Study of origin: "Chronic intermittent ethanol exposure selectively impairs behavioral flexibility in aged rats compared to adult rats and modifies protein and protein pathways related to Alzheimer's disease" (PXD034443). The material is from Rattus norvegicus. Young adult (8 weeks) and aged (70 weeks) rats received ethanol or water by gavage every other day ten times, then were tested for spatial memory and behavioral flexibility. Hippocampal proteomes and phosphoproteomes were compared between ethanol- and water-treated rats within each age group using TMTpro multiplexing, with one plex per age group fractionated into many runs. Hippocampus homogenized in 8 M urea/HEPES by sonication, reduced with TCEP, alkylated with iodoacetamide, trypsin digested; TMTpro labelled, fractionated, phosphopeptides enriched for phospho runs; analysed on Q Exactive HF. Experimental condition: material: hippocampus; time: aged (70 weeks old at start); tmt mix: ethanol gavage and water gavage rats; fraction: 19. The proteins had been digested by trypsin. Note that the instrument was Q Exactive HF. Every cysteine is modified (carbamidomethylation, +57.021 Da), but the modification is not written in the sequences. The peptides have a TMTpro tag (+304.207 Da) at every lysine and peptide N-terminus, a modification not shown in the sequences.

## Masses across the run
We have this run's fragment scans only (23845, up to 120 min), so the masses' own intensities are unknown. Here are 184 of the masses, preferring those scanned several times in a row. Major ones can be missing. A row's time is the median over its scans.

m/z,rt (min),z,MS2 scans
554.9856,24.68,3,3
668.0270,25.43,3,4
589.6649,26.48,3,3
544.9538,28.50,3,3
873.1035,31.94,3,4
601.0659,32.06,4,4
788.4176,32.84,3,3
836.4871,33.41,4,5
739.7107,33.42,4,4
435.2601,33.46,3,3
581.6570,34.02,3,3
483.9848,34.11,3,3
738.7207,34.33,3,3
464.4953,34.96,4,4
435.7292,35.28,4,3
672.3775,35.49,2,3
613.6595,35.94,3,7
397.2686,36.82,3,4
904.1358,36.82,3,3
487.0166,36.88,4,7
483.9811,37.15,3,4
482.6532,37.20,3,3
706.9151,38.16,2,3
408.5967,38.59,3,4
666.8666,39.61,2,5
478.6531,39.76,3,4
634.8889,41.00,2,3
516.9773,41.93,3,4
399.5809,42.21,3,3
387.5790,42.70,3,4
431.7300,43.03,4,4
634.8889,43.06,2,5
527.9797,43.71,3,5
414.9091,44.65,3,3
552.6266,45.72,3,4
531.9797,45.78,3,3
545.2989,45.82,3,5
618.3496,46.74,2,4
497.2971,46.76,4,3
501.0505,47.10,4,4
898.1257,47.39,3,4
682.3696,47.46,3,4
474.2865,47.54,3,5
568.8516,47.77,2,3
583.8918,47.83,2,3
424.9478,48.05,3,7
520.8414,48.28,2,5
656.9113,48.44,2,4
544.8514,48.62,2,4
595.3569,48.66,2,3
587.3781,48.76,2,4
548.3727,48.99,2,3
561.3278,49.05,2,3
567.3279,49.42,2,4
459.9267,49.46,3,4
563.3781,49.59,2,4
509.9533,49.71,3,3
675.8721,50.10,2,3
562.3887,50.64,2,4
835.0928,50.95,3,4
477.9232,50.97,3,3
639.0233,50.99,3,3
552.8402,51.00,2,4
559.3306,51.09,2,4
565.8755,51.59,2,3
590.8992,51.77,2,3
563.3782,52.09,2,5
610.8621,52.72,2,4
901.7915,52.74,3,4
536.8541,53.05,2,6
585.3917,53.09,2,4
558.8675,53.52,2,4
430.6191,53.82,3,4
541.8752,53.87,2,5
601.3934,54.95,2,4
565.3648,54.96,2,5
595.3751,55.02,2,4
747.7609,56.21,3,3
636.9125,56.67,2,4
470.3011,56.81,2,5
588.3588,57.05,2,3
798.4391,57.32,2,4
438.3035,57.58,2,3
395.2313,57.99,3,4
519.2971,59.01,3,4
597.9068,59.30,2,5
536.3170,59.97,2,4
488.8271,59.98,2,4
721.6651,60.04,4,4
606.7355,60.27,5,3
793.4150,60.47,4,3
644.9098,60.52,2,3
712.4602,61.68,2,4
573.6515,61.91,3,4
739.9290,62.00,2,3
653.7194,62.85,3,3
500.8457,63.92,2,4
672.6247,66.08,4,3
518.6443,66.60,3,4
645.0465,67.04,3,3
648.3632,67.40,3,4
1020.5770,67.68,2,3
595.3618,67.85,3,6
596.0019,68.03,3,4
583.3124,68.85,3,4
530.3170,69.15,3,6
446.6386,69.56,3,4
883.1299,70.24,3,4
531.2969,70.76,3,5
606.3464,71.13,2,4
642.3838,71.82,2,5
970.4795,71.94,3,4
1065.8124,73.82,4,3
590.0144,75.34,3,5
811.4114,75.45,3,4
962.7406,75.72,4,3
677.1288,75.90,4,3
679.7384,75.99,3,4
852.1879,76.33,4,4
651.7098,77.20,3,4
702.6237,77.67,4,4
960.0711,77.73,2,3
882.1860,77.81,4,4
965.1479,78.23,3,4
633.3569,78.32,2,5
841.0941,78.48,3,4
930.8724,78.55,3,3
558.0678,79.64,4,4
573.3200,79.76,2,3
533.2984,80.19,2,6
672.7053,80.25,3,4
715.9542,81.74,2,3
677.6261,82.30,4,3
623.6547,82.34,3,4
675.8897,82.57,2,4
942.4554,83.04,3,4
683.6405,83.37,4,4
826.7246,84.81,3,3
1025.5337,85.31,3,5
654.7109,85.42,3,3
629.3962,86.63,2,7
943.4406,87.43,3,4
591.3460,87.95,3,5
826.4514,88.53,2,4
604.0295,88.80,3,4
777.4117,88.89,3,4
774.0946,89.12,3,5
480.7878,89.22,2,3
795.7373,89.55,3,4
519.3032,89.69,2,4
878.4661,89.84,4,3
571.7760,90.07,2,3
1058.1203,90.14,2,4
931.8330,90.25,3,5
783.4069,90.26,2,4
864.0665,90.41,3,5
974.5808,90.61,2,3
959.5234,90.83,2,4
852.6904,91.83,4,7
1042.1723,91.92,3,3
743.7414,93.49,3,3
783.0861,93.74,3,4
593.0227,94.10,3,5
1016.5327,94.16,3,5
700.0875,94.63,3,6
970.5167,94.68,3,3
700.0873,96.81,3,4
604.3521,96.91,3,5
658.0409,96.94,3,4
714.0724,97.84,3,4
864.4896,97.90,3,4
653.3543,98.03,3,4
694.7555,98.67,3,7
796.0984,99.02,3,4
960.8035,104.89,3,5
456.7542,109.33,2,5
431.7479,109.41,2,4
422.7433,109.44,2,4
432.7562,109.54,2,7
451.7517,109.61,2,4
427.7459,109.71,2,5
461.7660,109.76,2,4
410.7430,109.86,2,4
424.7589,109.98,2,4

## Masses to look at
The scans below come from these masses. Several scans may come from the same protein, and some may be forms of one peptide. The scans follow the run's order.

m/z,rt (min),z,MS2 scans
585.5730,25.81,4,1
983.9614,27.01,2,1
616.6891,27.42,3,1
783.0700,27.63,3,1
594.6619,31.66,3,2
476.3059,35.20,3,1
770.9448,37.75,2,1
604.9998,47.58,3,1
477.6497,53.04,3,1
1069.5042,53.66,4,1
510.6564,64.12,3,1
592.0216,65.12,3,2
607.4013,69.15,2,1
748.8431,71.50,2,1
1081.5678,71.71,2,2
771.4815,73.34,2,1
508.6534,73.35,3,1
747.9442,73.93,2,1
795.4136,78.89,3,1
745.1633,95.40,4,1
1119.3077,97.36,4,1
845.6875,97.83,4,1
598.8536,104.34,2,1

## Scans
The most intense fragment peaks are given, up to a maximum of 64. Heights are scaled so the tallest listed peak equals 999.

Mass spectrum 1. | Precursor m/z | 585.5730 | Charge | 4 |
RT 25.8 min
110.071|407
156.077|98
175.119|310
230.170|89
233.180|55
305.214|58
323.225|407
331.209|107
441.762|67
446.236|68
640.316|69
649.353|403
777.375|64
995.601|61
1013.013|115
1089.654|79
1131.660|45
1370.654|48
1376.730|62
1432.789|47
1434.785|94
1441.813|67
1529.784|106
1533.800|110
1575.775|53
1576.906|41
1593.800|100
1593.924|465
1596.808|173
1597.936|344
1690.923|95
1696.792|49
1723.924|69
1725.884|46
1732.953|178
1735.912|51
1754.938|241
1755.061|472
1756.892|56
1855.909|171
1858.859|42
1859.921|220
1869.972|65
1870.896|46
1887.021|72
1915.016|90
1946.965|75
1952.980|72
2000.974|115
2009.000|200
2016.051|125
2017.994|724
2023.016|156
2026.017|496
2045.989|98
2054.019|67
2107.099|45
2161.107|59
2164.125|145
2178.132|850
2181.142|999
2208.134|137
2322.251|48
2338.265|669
Putative peptide: unidentified

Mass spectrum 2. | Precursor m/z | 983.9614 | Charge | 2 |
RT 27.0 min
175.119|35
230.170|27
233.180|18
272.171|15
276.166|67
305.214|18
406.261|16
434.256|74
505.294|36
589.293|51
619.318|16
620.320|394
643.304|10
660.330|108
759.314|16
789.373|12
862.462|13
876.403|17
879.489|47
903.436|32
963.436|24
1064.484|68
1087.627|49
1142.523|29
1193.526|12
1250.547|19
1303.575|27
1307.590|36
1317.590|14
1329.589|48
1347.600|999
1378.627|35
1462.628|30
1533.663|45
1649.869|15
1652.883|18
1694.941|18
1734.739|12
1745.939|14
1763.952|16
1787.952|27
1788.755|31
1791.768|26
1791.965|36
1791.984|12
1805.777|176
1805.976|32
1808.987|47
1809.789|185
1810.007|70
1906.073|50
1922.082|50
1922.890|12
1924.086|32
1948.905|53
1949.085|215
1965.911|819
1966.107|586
Putative peptide: EADPGETSSEAPSETR
Chance of being right: 99%
Next best: none
Source protein: 1-phosphatidylinositol 4,5-bisphosphate phosphodiesterase beta-1 (Plcb1, P10687)
Explained peaks: 175.119: y1 +R, 276.166: y2 +T, 589.293: y5 +PSE, 660.330: y6 +A, 789.373: y7 +E, 876.403: y8 +S, 963.436: y9 +S, 1064.484: y10 +T, 1193.526: y11 +E, 1250.547: y12 +G, 1347.600: y13 +P, 1462.628: y14 +D, 1533.663: y15 +A, 434.256: b1 +E, 505.294: b2 +A, 620.320: b3 +D, 903.436: b6 +PGE, 1307.590: b10, 1378.627: b11 +A, 643.304: y6-NH3, 1329.589: y13-H2O, 406.261: a1, 305.214: tag ion

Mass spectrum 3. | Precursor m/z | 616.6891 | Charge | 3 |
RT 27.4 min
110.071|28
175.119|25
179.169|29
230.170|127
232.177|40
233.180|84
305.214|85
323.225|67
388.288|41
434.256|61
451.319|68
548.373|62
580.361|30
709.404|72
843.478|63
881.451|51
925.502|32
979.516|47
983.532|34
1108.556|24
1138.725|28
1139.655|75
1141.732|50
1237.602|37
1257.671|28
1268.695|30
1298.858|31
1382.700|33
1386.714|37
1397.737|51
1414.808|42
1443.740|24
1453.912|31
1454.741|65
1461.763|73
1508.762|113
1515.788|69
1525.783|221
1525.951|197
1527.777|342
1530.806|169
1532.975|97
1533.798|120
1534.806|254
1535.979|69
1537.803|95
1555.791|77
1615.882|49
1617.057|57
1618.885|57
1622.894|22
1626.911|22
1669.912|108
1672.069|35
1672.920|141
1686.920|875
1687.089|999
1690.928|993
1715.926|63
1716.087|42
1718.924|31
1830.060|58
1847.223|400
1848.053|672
Putative peptide: ETKGDEEK
Chance of being right: 90%
Next best: none
Source protein: Calcium uptake protein 3, mitochondrial (Micu3, A0A8I6A2H6)
Explained peaks: 451.319: y1 +K, 580.361: y2 +E, 709.404: y3 +E, 881.451: y5 +GD, 1414.808: y7 +TK, 434.256: b1 +E, 1139.655: b5, 1268.695: b6 +E, 1397.737: b7 +E, 1848.053: precursor, 305.214: tag ion

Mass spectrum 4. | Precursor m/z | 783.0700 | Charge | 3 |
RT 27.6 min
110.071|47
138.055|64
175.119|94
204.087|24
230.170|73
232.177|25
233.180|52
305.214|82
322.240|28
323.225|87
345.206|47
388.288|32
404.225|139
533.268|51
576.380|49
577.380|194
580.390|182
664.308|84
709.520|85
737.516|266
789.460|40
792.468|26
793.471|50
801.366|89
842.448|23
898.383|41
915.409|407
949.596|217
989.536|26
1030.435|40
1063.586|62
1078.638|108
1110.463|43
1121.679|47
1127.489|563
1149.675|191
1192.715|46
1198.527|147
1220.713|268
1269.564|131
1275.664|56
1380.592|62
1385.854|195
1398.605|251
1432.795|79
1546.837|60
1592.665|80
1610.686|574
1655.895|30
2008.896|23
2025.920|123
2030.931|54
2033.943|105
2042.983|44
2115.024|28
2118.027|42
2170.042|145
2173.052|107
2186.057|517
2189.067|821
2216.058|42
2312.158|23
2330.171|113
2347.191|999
Putative peptide: KPDEAAPDNHMEGTAR
Chance of being right: 99%
Next best: none
Source protein: Zinc fingers and homeoboxes protein 2 (Zhx2, Q80VX4)
Explained peaks: 175.119: y1 +R, 404.225: y4 +GTA, 533.268: y5 +E, 664.308: y6 +M, 801.366: y7 +H, 915.409: y8 +N, 1030.435: y9 +D, 1127.489: y10 +P, 1198.527: y11 +A, 1269.564: y12 +A, 1398.605: y13 +E, 1610.686: y15 +PD, 737.516: b1 +K, 949.596: b3 +PD, 1078.638: b4 +E, 1149.675: b5 +A, 1220.713: b6 +A, 1432.795: b8 +PD, 1546.837: b9 +N, 842.448: b10^2+ +H, 898.383: y8-NH3, 1110.463: y10-NH3, 1380.592: y13-H2O, 1592.665: y15-H2O, 709.520: a1, 1121.679: a5, 1192.715: a6, 2347.191: precursor, 110.071: imm H, 305.214: tag ion

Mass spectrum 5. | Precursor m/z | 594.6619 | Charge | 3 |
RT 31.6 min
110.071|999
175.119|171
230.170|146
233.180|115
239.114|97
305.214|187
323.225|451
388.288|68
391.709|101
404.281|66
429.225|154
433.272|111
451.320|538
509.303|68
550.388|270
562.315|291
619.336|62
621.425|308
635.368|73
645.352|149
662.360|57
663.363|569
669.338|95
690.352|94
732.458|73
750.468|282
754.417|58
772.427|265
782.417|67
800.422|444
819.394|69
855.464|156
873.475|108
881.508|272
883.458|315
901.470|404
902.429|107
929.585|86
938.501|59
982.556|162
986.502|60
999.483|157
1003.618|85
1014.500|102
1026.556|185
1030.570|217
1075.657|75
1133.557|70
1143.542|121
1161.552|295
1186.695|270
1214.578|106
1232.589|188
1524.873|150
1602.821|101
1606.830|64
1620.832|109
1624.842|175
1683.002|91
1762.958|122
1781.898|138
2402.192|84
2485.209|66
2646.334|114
Putative peptide: QETHTMEAVK
Chance of being right: 99%
Next best: none
Source protein: Phenylalanine--tRNA ligase, mitochondrial (Fars2, Q6AYQ3)
Explained peaks: 451.320: y1 +K, 550.388: y2 +V, 621.425: y3 +A, 750.468: y4 +E, 881.508: y5 +M, 982.556: y6 +T, 433.272: b1 +Q, 562.315: b2 +E, 663.363: b3 +T, 800.422: b4 +H, 901.470: b5 +T, 1161.552: b7 +ME, 1232.589: b8 +A, 732.458: y4-H2O, 645.352: b3-H2O, 782.417: b4-H2O, 391.709: b4-H2O^2+, 883.458: b5-H2O, 1014.500: b6-H2O, 1143.542: b7-H2O, 1214.578: b8-H2O, 635.368: a3, 772.427: a4, 873.475: a5, 1133.557: a7, 239.114: internal TH, 110.071: imm H, 305.214: tag ion

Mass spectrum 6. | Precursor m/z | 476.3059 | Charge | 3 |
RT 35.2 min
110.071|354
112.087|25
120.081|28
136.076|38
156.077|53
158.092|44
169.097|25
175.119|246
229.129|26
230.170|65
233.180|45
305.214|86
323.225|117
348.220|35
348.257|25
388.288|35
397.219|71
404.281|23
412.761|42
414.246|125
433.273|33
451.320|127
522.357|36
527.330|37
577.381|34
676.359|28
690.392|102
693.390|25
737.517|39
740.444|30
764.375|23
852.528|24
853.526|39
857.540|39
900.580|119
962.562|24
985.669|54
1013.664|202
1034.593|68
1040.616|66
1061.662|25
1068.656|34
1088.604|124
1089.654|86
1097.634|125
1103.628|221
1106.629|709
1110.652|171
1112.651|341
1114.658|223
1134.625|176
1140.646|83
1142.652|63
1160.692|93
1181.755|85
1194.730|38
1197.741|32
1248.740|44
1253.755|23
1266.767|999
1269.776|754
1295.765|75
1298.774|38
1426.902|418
Putative peptide: KYIPAAR
Chance of being right: 99%
Next best: none
Source protein: Centromere/kinetochore protein zw10 homolog (Zw10, Q4V8C2)
Explained peaks: 175.119: y1 +R, 414.246: y4 +PAA, 527.330: y5 +I, 690.392: y6 +Y, 737.517: b1 +K, 900.580: b2 +Y, 1013.664: b3 +I, 1181.755: b5 +PA, 158.092: y1-NH3, 229.129: y2-NH3, 397.219: y4-NH3, 985.669: a3, 1426.902: precursor, 112.087: imm R-NH3, 136.076: imm Y, 305.214: tag ion

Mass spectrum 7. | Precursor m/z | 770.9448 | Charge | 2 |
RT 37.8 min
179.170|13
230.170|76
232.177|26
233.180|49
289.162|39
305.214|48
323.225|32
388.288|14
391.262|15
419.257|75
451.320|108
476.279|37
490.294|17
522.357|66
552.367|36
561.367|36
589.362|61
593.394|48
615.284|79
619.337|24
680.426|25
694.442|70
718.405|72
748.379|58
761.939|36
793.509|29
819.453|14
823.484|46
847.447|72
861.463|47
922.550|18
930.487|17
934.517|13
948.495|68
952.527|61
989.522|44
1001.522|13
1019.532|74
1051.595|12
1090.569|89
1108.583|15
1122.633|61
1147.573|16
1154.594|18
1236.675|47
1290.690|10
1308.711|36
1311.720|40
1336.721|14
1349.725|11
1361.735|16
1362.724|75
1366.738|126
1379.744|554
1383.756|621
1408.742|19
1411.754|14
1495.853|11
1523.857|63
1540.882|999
Putative peptide: NGIEETAAK
Chance of being right: 99%
Next best: none
Source protein: Estradiol 17-beta-dehydrogenase 11 (Hsd17b11, Q6AYS8)
Explained peaks: 451.320: y1 +K, 522.357: y2 +A, 593.394: y3 +A, 694.442: y4 +T, 823.484: y5 +E, 952.527: y6 +E, 1122.633: y8 +GI, 419.257: b1 +N, 476.279: b2 +G, 589.362: b3 +I, 718.405: b4 +E, 847.447: b5 +E, 948.495: b6 +T, 1019.532: b7 +A, 1090.569: b8 +A, 934.517: y6-H2O, 930.487: b6-H2O, 1001.522: b7-H2O, 391.262: a1, 561.367: a3, 819.453: a5, 761.939: precursor-H2O^2+, 1540.882: precursor, 305.214: tag ion

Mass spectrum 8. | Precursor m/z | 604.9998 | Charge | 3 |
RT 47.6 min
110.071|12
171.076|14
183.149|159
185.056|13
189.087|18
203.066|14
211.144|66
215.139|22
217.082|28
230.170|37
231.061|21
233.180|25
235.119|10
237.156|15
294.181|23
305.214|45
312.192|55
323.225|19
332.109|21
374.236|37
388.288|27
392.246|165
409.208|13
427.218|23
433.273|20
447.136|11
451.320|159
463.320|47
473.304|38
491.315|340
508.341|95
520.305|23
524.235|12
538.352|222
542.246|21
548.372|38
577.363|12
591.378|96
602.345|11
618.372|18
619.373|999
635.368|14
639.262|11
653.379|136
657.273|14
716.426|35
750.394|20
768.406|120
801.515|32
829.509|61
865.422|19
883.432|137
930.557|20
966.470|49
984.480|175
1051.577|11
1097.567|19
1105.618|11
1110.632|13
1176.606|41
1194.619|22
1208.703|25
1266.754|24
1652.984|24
Putative peptide: SVQPLTDDDSK
Chance of being right: 99%
Next best: none
Source protein: Dual specificity calcium/calmodulin-dependent 3',5'-cyclic nucleotide phosphodiesterase 1B (Pde1b, Q01066)
Explained peaks: 451.320: y1 +K, 538.352: y2 +S, 653.379: y3 +D, 768.406: y4 +D, 883.432: y5 +D, 984.480: y6 +T, 1097.567: y7 +L, 1194.619: y8 +P, 392.246: b1 +S, 491.315: b2 +V, 619.373: b3 +Q, 716.426: b4 +P, 829.509: b5 +L, 930.557: b6 +T, 635.368: y3-H2O, 750.394: y4-H2O, 865.422: y5-H2O, 966.470: y6-H2O, 1176.606: y8-H2O, 473.304: b2-H2O, 602.345: b3-NH3, 463.320: a2, 591.378: a3, 801.515: a5, 183.149: internal PL-CO, 185.056: internal DS-H2O, 189.087: internal TD-CO, 203.066: internal DS, 211.144: internal PL, 215.139: internal LT, 217.082: internal TD, 231.061: internal DD, 294.181: internal PLT-H2O, 312.192: internal PLT, 332.109: internal TDD, 427.218: internal PLTD, 447.136: internal TDDD, 542.246: internal PLTDD, 657.273: internal PLTDDD, 305.214: tag ion

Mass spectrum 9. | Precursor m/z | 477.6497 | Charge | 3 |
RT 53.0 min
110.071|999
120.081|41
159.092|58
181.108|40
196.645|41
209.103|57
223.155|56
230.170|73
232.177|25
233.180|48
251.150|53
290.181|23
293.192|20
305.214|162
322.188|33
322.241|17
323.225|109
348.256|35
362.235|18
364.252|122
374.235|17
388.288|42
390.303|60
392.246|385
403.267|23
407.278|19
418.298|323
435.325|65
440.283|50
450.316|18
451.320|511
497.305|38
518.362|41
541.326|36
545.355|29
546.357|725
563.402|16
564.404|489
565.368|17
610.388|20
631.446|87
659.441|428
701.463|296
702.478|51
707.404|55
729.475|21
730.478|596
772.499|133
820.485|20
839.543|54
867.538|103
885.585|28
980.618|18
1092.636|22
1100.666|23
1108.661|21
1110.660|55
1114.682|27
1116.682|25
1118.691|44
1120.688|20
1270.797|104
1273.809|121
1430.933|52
Putative peptide: LQIAHLK
Chance of being right: 99%
Next best: none
Source protein: Zinc fingers and homeoboxes protein 2 (Zhx2, Q80VX4)
Explained peaks: 451.320: y1 +K, 564.404: y2 +L, 701.463: y3 +H, 772.499: y4 +A, 885.585: y5 +I, 418.298: b1 +L, 546.357: b2 +Q, 659.441: b3 +I, 730.478: b4 +A, 867.538: b5 +H, 980.618: b6 +L, 390.303: a1, 518.362: a2, 631.446: a3, 839.543: a5, 1430.933: precursor, 181.108: internal AH-CO, 209.103: internal AH, 223.155: internal HL-CO, 251.150: internal HL, 322.188: internal IAH, 110.071: imm H, 305.214: tag ion

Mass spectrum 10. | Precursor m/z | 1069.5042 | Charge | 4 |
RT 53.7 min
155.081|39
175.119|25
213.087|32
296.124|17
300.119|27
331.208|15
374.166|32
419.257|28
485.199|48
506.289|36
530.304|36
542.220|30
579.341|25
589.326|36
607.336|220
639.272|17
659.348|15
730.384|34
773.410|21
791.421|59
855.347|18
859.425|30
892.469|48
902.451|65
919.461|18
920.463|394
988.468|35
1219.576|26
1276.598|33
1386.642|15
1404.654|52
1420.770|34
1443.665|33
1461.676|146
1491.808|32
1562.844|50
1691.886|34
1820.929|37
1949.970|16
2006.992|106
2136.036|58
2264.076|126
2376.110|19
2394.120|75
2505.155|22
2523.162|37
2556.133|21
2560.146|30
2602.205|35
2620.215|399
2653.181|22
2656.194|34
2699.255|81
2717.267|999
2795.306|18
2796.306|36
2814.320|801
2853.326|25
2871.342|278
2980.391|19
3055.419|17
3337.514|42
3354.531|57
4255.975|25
Putative peptide: NSTPSEPDSGQGPPPEEEEGEEEAAKEEAEAQGVR
Chance of being right: 99%
Next best: none
Source protein: Hepatoma-derived growth factor (Hdgf, Q8VHK7)
Explained peaks: 175.119: y1 +R, 331.208: y3 +GV, 530.304: y5 +AQ, 659.348: y6 +E, 730.384: y7 +A, 859.425: y8 +E, 988.468: y9 +E, 1420.770: y10 +K, 1491.808: y11 +A, 1562.844: y12 +A, 1691.886: y13 +E, 1820.929: y14 +E, 1949.970: y15 +E, 2006.992: y16 +G, 2136.036: y17 +E, 2394.120: y19 +EE, 2523.162: y20 +E, 2620.215: y21 +P, 2717.267: y22 +P, 2814.320: y23 +P, 2871.342: y24 +G, 419.257: b1 +N, 506.289: b2 +S, 607.336: b3 +T, 791.421: b5 +PS, 920.463: b6 +E, 1219.576: b9 +PDS, 1276.598: b10 +G, 1404.654: b11 +Q, 1461.676: b12 +G, 2376.110: y19-H2O, 2505.155: y20-H2O, 2602.205: y21-H2O, 2699.255: y22-H2O, 2796.306: y23-H2O, 2853.326: y24-H2O, 3337.514: y29-H2O, 589.326: b3-H2O, 773.410: b5-H2O, 902.451: b6-H2O, 1386.642: b11-H2O, 1443.665: b12-H2O, 579.341: a3, 892.469: a6, 155.081: internal GP, 213.087: internal PD, 300.119: internal PDS, 485.199: internal PDSGQ, 542.220: internal PDSGQG

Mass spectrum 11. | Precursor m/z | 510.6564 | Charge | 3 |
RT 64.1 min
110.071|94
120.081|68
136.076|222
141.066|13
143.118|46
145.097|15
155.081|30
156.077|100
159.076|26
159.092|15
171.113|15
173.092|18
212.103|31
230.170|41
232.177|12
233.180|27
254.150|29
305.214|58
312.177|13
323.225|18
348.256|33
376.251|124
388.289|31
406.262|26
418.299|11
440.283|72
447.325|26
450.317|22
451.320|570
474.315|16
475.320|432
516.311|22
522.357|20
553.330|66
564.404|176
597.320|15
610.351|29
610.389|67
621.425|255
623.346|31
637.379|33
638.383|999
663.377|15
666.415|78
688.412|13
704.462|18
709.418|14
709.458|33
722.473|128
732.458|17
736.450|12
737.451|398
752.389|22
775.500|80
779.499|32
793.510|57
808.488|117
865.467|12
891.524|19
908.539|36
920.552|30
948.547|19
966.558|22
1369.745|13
Putative peptide: AVYVATGLK
Chance of being right: 99%
Next best: none
Source protein: Calcium uptake protein 3, mitochondrial (Micu3, A0A8I6A2H6)
Explained peaks: 451.320: y1 +K, 564.404: y2 +L, 621.425: y3 +G, 722.473: y4 +T, 793.510: y5 +A, 376.251: b1 +A, 475.320: b2 +V, 638.383: b3 +Y, 737.451: b4 +V, 808.488: b5 +A, 966.558: b7 +TG, 704.462: y4-H2O, 775.500: y5-H2O, 891.524: b6-H2O, 948.547: b7-H2O, 348.256: a1, 447.325: a2, 610.389: a3, 709.458: a4, 141.066: internal TG-H2O, 143.118: internal VA-CO, 145.097: internal AT-CO, 155.081: internal AT-H2O, 159.076: internal TG, 171.113: internal VA, 173.092: internal AT, 136.076: imm Y, 305.214: tag ion

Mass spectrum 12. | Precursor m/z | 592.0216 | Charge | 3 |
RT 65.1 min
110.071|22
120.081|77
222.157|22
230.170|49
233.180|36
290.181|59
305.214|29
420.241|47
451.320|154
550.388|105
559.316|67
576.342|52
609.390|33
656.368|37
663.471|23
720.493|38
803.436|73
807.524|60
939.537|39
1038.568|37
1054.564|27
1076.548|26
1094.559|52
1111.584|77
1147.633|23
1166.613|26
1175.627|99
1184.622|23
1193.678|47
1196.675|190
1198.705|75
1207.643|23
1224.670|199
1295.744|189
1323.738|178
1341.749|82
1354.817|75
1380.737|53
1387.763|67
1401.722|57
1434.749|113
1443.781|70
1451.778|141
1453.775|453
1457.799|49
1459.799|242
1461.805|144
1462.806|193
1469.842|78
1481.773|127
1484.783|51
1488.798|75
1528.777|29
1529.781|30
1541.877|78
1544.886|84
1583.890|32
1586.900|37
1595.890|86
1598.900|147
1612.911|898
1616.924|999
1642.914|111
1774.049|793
Putative peptide: DRPFFSGLVK
Chance of being right: 99%
Next best: none
Source protein: Nucleoside diphosphate kinase A (Nme1, Q05982)
Explained peaks: 451.320: y1 +K, 550.388: y2 +V, 663.471: y3 +L, 720.493: y4 +G, 807.524: y5 +S, 1198.705: y8 +PFF, 1354.817: y9 +R, 420.241: b1 +D, 576.342: b2 +R, 1054.564: b6, 1111.584: b7 +G, 1224.670: b8 +L, 1323.738: b9 +V, 559.316: b2-NH3, 656.368: b3-NH3, 803.436: b4-NH3, 1094.559: b7-NH3, 1207.643: b8-NH3, 1196.675: a8, 1295.744: a9, 1774.049: precursor, 120.081: imm F, 305.214: tag ion

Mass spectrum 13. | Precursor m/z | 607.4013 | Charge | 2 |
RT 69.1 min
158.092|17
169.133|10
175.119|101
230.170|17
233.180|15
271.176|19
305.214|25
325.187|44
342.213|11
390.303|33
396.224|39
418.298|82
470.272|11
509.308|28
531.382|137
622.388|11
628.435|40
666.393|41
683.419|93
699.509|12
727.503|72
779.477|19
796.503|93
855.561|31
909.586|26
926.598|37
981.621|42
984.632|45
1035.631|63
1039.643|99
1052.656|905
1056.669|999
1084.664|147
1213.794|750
Putative peptide: ILPVQAIR
Chance of being right: 99%
Next best: none
Source protein: 1-phosphatidylinositol 4,5-bisphosphate phosphodiesterase beta-1 (Plcb1, P10687)
Explained peaks: 175.119: y1 +R, 683.419: y6, 342.213: y6^2+, 796.503: y7 +L, 418.298: b1 +I, 531.382: b2 +L, 628.435: b3 +P, 727.503: b4 +V, 855.561: b5 +Q, 926.598: b6 +A, 158.092: y1-NH3, 271.176: y2-NH3, 470.272: y4-NH3, 666.393: y6-NH3, 779.477: y7-NH3, 390.303: a1, 699.509: a4, 1213.794: precursor, 325.187: internal PVQ, 396.224: internal PVQA, 509.308: internal PVQAI, 305.214: tag ion

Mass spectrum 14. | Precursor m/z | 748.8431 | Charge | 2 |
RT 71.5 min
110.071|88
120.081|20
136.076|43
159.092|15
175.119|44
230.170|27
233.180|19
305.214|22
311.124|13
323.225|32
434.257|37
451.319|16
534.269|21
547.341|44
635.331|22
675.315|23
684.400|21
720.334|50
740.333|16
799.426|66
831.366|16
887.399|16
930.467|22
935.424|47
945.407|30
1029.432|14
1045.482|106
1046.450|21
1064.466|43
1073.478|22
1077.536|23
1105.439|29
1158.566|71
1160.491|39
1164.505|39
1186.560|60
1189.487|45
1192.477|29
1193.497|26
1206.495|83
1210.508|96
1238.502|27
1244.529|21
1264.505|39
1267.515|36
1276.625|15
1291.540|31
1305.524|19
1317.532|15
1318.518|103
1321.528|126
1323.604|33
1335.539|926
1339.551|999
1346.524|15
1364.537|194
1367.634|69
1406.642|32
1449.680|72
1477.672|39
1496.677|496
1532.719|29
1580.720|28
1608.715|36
Putative peptide: no confident match

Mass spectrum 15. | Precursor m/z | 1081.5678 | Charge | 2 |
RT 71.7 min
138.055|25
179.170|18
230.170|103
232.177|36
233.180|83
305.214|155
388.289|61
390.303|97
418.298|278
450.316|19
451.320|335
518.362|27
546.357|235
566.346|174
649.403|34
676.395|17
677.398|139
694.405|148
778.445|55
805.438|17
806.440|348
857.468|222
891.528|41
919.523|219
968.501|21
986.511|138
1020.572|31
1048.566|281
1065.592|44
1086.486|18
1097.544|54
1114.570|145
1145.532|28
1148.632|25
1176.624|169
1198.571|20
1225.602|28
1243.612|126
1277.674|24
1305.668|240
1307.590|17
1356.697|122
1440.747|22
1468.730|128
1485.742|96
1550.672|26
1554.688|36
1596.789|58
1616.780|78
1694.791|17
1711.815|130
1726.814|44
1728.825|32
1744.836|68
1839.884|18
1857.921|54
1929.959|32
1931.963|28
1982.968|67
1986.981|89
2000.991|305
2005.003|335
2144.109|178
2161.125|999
Putative peptide: LQMELEQEYQDK
Chance of being right: 99%
Next best: none
Source protein: 1-phosphatidylinositol 4,5-bisphosphate phosphodiesterase beta-1 (Plcb1, P10687)
Explained peaks: 451.320: y1 +K, 566.346: y2 +D, 694.405: y3 +Q, 857.468: y4 +Y, 986.511: y5 +E, 1114.570: y6 +Q, 1243.612: y7 +E, 1356.697: y8 +L, 1485.742: y9 +E, 1616.780: y10 +M, 1744.836: y11 +Q, 418.298: b1 +L, 546.357: b2 +Q, 677.398: b3 +M, 806.440: b4 +E, 919.523: b5 +L, 1048.566: b6 +E, 1176.624: b7 +Q, 1305.668: b8 +E, 1468.730: b9 +Y, 1596.789: b10 +Q, 1711.815: b11 +D, 676.395: y3-H2O, 968.501: y5-H2O, 1097.544: y6-NH3, 1225.602: y7-H2O, 1726.814: y11-H2O, 1694.791: b11-NH3, 390.303: a1, 518.362: a2, 649.403: a3, 778.445: a4, 891.528: a5, 1020.572: a6, 1148.632: a7, 1277.674: a8, 305.214: tag ion

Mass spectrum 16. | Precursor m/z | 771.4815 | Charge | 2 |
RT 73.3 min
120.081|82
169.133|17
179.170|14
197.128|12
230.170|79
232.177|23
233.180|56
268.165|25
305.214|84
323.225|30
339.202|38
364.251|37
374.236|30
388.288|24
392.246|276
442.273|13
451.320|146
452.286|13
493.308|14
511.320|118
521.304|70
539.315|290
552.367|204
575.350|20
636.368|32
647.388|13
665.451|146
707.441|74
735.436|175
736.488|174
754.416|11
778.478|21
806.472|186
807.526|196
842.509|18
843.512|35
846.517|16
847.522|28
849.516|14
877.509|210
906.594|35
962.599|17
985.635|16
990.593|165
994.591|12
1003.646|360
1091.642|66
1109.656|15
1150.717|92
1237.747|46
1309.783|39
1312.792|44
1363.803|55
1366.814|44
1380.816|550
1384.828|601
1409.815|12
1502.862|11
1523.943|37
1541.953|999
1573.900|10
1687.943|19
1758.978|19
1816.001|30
Putative peptide: SFPVAALTK
Chance of being right: 99%
Next best: none
Source protein: SET binding factor 1 (Sbf1, M0RAP5)
Explained peaks: 451.320: y1 +K, 552.367: y2 +T, 665.451: y3 +L, 736.488: y4 +A, 807.526: y5 +A, 906.594: y6 +V, 1003.646: y7 +P, 1150.717: y8 +F, 392.246: b1 +S, 539.315: b2 +F, 636.368: b3 +P, 735.436: b4 +V, 806.472: b5 +A, 877.509: b6 +A, 990.593: b7 +L, 1091.642: b8 +T, 985.635: y7-H2O, 521.304: b2-H2O, 364.251: a1, 511.320: a2, 707.441: a4, 778.478: a5, 849.516: a6, 962.599: a7, 1541.953: precursor, 169.133: internal PV-CO, 197.128: internal PV, 268.165: internal PVA, 339.202: internal PVAA, 452.286: internal PVAAL, 120.081: imm F, 305.214: tag ion

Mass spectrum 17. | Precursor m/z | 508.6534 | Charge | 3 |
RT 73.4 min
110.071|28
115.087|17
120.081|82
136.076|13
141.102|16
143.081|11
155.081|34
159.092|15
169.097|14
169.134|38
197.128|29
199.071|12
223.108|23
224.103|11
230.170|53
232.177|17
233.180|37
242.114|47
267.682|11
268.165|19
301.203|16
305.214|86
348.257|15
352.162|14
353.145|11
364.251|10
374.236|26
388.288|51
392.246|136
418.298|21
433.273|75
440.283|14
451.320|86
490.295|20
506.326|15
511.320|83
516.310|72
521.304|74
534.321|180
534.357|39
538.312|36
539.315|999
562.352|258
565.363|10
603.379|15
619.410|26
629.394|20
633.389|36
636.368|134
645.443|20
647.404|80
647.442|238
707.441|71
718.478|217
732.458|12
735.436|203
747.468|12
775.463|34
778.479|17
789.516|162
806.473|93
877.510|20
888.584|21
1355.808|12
Against scan 16, this peptide measures about 18.01 Da lighter. Shared peaks include scan 16's b1, b2, b3, b4, b5, b6 and y1. Moved by the same mass: scan 16's y2 to 534.357, y3 to 647.442, y4 to 718.478, y5 to 789.516, y6 to 888.584.
Putative peptide: SFPVAALT(-18.01)K
Chance of being right: 90%
Next best: none
Source protein: SET binding factor 1 (Sbf1, M0RAP5)
Explained peaks: 451.320: y1 +K, 534.357: y2 +T(-18.01), 267.682: y2^2+, 647.442: y3 +L, 718.478: y4 +A, 789.516: y5 +A, 888.584: y6 +V, 392.246: b1 +S, 539.315: b2 +F, 636.368: b3 +P, 735.436: b4 +V, 806.473: b5 +A, 877.510: b6 +A, 521.304: b2-H2O, 364.251: a1, 511.320: a2, 707.441: a4, 778.479: a5, 115.087: internal AA-CO, 143.081: internal AA, 169.134: internal PV-CO, 197.128: internal PV, 268.165: internal PVA, 120.081: imm F, 305.214: tag ion

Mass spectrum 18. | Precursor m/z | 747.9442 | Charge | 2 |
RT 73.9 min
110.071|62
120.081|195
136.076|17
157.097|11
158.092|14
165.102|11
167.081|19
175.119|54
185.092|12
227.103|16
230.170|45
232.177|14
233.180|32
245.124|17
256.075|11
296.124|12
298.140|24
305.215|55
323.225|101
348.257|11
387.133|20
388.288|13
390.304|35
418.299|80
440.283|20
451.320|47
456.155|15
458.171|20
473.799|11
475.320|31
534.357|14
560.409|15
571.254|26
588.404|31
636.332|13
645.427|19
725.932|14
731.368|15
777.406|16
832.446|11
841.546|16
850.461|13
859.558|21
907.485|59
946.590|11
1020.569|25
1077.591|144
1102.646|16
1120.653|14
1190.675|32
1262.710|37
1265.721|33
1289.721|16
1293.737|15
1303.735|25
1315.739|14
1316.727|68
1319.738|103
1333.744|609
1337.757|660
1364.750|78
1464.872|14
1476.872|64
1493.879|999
Putative peptide: LGLGTLSSSLSR
Chance of being right: 90%
Next best: none
Source protein: SET binding factor 1 (Sbf1, M0RAP5)
Explained peaks: 175.119: y1 +R, 636.332: y6, 850.461: y8 +TL, 907.485: y9 +G, 1020.569: y10 +L, 1077.591: y11 +G, 418.299: b1 +L, 475.320: b2 +G, 588.404: b3 +L, 645.427: b4 +G, 859.558: b6 +TL, 946.590: b7 +S, 1120.653: b9 +SS, 158.092: y1-NH3, 245.124: y2-NH3, 832.446: y8-H2O, 841.546: b6-H2O, 1102.646: b9-H2O, 390.304: a1, 560.409: a3, 305.215: tag ion

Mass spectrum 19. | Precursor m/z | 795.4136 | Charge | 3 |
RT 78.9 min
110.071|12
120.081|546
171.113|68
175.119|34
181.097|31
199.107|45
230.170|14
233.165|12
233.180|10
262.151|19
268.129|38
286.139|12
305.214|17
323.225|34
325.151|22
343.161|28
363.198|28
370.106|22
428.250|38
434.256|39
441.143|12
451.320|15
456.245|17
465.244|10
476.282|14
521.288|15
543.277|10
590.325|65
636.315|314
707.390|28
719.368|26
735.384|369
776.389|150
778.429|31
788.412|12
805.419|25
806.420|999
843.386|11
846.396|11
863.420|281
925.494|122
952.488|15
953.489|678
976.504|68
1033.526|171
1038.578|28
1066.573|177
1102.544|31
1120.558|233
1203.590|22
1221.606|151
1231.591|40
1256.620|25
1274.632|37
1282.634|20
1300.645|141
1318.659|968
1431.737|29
Putative peptide: ESDVAFIPTSGLSGENLTSR
Chance of being right: 99%
Next best: none
Source protein: HBS1-like protein (Hbs1l, Q6AXM7)
Explained peaks: 175.119: y1 +R, 262.151: y2 +S, 363.198: y3 +T, 476.282: y4 +L, 590.325: y5 +N, 719.368: y6 +E, 776.389: y7 +G, 863.420: y8 +S, 976.504: y9 +L, 1033.526: y10 +G, 1120.558: y11 +S, 1221.606: y12 +T, 1318.659: y13 +P, 1431.737: y14 +I, 434.256: b1 +E, 521.288: b2 +S, 636.315: b3 +D, 735.384: b4 +V, 806.420: b5 +A, 953.489: b6 +F, 1066.573: b7 +I, 846.396: y8-NH3, 1102.544: y11-H2O, 1203.590: y12-H2O, 1300.645: y13-H2O, 788.412: b5-H2O, 707.390: a4, 778.429: a5, 925.494: a6, 1038.578: a7, 171.113: internal VA, 181.097: internal PT-H2O, 199.107: internal PT, 286.139: internal DVA, 343.161: internal PTSG, 456.245: internal PTSGL, 543.277: internal PTSGLS, 120.081: imm F, 305.214: tag ion

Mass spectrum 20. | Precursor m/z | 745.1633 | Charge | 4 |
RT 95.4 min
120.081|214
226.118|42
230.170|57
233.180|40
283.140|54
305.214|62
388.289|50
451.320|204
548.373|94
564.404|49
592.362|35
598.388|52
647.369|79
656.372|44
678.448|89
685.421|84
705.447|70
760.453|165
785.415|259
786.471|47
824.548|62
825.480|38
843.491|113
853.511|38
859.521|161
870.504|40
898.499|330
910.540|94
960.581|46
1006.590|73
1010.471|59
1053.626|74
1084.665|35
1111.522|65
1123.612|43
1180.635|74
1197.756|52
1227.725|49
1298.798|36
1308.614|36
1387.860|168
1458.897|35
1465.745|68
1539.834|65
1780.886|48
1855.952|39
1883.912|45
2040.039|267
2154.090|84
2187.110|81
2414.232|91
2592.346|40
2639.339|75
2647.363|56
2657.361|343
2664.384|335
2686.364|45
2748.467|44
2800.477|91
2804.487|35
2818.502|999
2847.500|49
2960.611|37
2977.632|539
Putative peptide: SKPYLTVDQMMDFINLK, carrying a sodium ion in place of a proton (+21.982 Da) at an undetermined site
Chance of being right: 90%
Next best: none
Source protein: 1-phosphatidylinositol 4,5-bisphosphate phosphodiesterase beta-1 (Plcb1, P10687)
Explained peaks: 451.320: y1 +K, 564.404: y2 +L, 678.448: y3 +N, 1465.745: y9, 1780.886: y12 +TVD, 2154.090: y15 +PYL, 824.548: b2 +SK, 1084.665: b4 +PY, 1197.756: b5 +L, 1298.798: b6 +T, 2040.039: b12, 2187.110: b13 +F, 2414.232: b15 +IN, 2977.632: precursor, 120.081: imm F, 305.214: tag ion

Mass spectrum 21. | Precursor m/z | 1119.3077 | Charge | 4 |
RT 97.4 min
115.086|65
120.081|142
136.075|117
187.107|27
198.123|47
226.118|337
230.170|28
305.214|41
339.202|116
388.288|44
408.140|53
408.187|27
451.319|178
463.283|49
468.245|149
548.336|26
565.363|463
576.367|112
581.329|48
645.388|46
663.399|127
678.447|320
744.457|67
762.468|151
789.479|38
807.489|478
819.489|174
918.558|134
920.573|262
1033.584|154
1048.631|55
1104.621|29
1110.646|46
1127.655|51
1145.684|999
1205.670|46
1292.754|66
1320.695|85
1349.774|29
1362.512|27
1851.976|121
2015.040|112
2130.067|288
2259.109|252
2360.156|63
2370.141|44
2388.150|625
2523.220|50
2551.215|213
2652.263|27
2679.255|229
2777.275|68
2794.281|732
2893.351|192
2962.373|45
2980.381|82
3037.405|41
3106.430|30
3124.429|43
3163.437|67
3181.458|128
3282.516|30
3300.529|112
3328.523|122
Putative peptide: GTISVGVDATDLFDRYDEEYEDVSGSGFPQIEINK
Chance of being right: 99%
Next best: none
Source protein: DnaJ homolog subfamily C member 11 (Dnajc11, A6IUF7)
Explained peaks: 451.319: y1 +K, 565.363: y2 +N, 678.447: y3 +I, 807.489: y4 +E, 920.573: y5 +I, 1048.631: y6 +Q, 1145.684: y7 +P, 1292.754: y8 +F, 1349.774: y9 +G, 463.283: b2 +GT, 576.367: b3 +I, 663.399: b4 +S, 762.468: b5 +V, 819.489: b6 +G, 918.558: b7 +V, 1033.584: b8 +D, 1104.621: b9 +A, 1205.670: b10 +T, 1320.695: b11 +D, 1851.976: b15, 2015.040: b16 +Y, 2130.067: b17 +D, 2259.109: b18 +E, 2388.150: b19 +E, 2551.215: b20 +Y, 548.336: y2-NH3, 789.479: y4-H2O, 645.388: b4-H2O, 744.457: b5-H2O, 2370.141: b19-H2O, 2777.275: b22-H2O, 2360.156: a19, 2523.220: a20, 187.107: internal SV, 198.123: internal PQ-CO, 226.118: internal PQ, 339.202: internal PQI, 408.140: internal YDE, 468.245: internal PQIE, 581.329: internal PQIEI, 120.081: imm F, 136.075: imm Y, 305.214: tag ion

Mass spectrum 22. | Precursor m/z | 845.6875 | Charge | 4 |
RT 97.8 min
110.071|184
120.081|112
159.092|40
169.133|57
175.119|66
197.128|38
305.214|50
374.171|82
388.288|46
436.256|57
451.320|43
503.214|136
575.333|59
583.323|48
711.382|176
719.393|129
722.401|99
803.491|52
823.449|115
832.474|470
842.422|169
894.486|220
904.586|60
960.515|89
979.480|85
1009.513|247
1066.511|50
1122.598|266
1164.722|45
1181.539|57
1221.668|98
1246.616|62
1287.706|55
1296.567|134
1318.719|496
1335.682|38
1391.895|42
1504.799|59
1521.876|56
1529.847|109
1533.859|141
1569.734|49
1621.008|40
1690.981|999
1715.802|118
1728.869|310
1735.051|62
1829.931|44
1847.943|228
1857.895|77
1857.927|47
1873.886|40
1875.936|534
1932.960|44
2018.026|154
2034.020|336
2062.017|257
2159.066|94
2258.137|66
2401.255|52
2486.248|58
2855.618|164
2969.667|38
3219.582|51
Putative peptide: MFQMHSDDKFWPVLDATFVMVAR
Chance of being right: 99%
Next best: none
Source protein: Acyl-CoA thioesterase 9 (Acot9, Q5U2X8)
Explained peaks: 175.119: y1 +R, 575.333: y5, 722.401: y6 +F, 823.449: y7 +T, 894.486: y8 +A, 1009.513: y9 +D, 1122.598: y10 +L, 1221.668: y11 +V, 1318.719: y12 +P, 1504.799: y13 +W, 2401.255: y18, 436.256: b1 +M, 583.323: b2 +F, 711.382: b3 +Q, 842.422: b4 +M, 979.480: b5 +H, 1066.511: b6 +S, 1181.539: b7 +D, 1296.567: b8 +D, 1728.869: b9 +K, 1875.936: b10 +F, 2062.017: b11 +W, 2159.066: b12 +P, 2258.137: b13 +V, 2486.248: b15 +LD, 1857.927: b10-H2O, 1847.943: a10, 2034.020: a11, 169.133: internal PV-CO, 197.128: internal PV, 110.071: imm H, 120.081: imm F, 159.092: imm W, 305.214: tag ion

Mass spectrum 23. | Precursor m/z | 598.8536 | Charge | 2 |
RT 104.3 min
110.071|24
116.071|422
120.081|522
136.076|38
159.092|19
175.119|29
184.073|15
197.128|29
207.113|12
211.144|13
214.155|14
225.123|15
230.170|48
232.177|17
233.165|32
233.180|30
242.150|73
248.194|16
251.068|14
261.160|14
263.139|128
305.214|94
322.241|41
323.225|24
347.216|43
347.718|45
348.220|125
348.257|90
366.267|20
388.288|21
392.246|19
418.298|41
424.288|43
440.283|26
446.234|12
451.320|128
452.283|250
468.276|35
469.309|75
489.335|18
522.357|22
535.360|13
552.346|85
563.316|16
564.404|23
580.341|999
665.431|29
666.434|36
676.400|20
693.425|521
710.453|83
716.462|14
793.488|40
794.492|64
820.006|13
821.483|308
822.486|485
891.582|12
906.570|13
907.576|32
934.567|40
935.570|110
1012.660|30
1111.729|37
Putative peptide: FQLQLFP
Chance of being right: 95%
Next best: none
Source protein: TBC1 domain family member 20 (Tbc1d20, F7EVY6)
Explained peaks: 116.071: y1 +P, 263.139: y2 +F, 452.283: b1 +F, 580.341: b2 +Q, 693.425: b3 +L, 821.483: b4 +Q, 934.567: b5 +L, 563.316: b2-NH3, 676.400: b3-NH3, 424.288: a1, 552.346: a2, 665.431: a3, 793.488: a4, 906.570: a5, 214.155: internal QL-CO, 233.165: internal LF-CO, 242.150: internal QL, 261.160: internal LF, 120.081: imm F, 305.214: tag ion

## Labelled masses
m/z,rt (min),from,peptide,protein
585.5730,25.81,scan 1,not assigned,-
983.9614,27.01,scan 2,EADPGETSSEAPSETR,Plcb1
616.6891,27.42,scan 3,ETKGDEEK,Micu3
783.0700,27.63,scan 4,KPDEAAPDNHMEGTAR,Zhx2
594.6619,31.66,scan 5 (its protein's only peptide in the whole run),QETHTMEAVK,Fars2 (rests on one peptide)
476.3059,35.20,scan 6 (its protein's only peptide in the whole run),KYIPAAR,Zw10 (rests on one peptide)
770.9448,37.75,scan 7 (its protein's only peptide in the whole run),NGIEETAAK,Hsd17b11 (rests on one peptide)
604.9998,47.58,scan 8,SVQPLTDDDSK,Pde1b
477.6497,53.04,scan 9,LQIAHLK,Zhx2
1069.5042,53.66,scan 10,NSTPSEPDSGQGPPPEEEEGEEEAAKEEAEAQGVR,Hdgf
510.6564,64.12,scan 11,AVYVATGLK,Micu3
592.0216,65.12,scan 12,DRPFFSGLVK,Nme1
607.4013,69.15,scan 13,ILPVQAIR,Plcb1
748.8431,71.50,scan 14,not assigned,-
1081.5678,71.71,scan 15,LQMELEQEYQDK,Plcb1
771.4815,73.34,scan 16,SFPVAALTK,Sbf1
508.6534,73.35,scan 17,SFPVAALT(-18.01)K,Sbf1
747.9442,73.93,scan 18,LGLGTLSSSLSR,Sbf1
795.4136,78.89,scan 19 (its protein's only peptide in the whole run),ESDVAFIPTSGLSGENLTSR,Hbs1l (rests on one peptide)
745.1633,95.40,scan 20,"SKPYLTVDQMMDFINLK, carrying a sodium ion in place of a proton (+21.982 Da) at an undetermined site",Plcb1
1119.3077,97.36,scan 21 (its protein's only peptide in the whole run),GTISVGVDATDLFDRYDEEYEDVSGSGFPQIEINK,Dnajc11 (rests on one peptide)
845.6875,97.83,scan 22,MFQMHSDDKFWPVLDATFVMVAR,Acot9
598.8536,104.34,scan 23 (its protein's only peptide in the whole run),FQLQLFP,Tbc1d20 (rests on one peptide)

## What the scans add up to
- Scans 2, 13, 15 and 20: 4 peptides of 1-phosphatidylinositol 4,5-bisphosphate phosphodiesterase beta-1 (Plcb1, P10687). These scans cover residues 236-252, 761-768, 841-856 and 1142-1153 of its 1216 residues.
- Scans 3 and 11: 2 peptides of Calcium uptake protein 3, mitochondrial (Micu3, A0A8I6A2H6). These scans cover residues 265-272 and 454-462 of its 523 residues.
- Scans 4 and 9: 2 peptides of Zinc fingers and homeoboxes protein 2 (Zhx2, Q80VX4). These scans cover residues 202-217 and 449-455 of its 836 residues.
- Scans 16, 17 and 18: 2 peptides of SET binding factor 1 (Sbf1, M0RAP5). These scans cover residues 955-963 and 1133-1144 of its 1893 residues.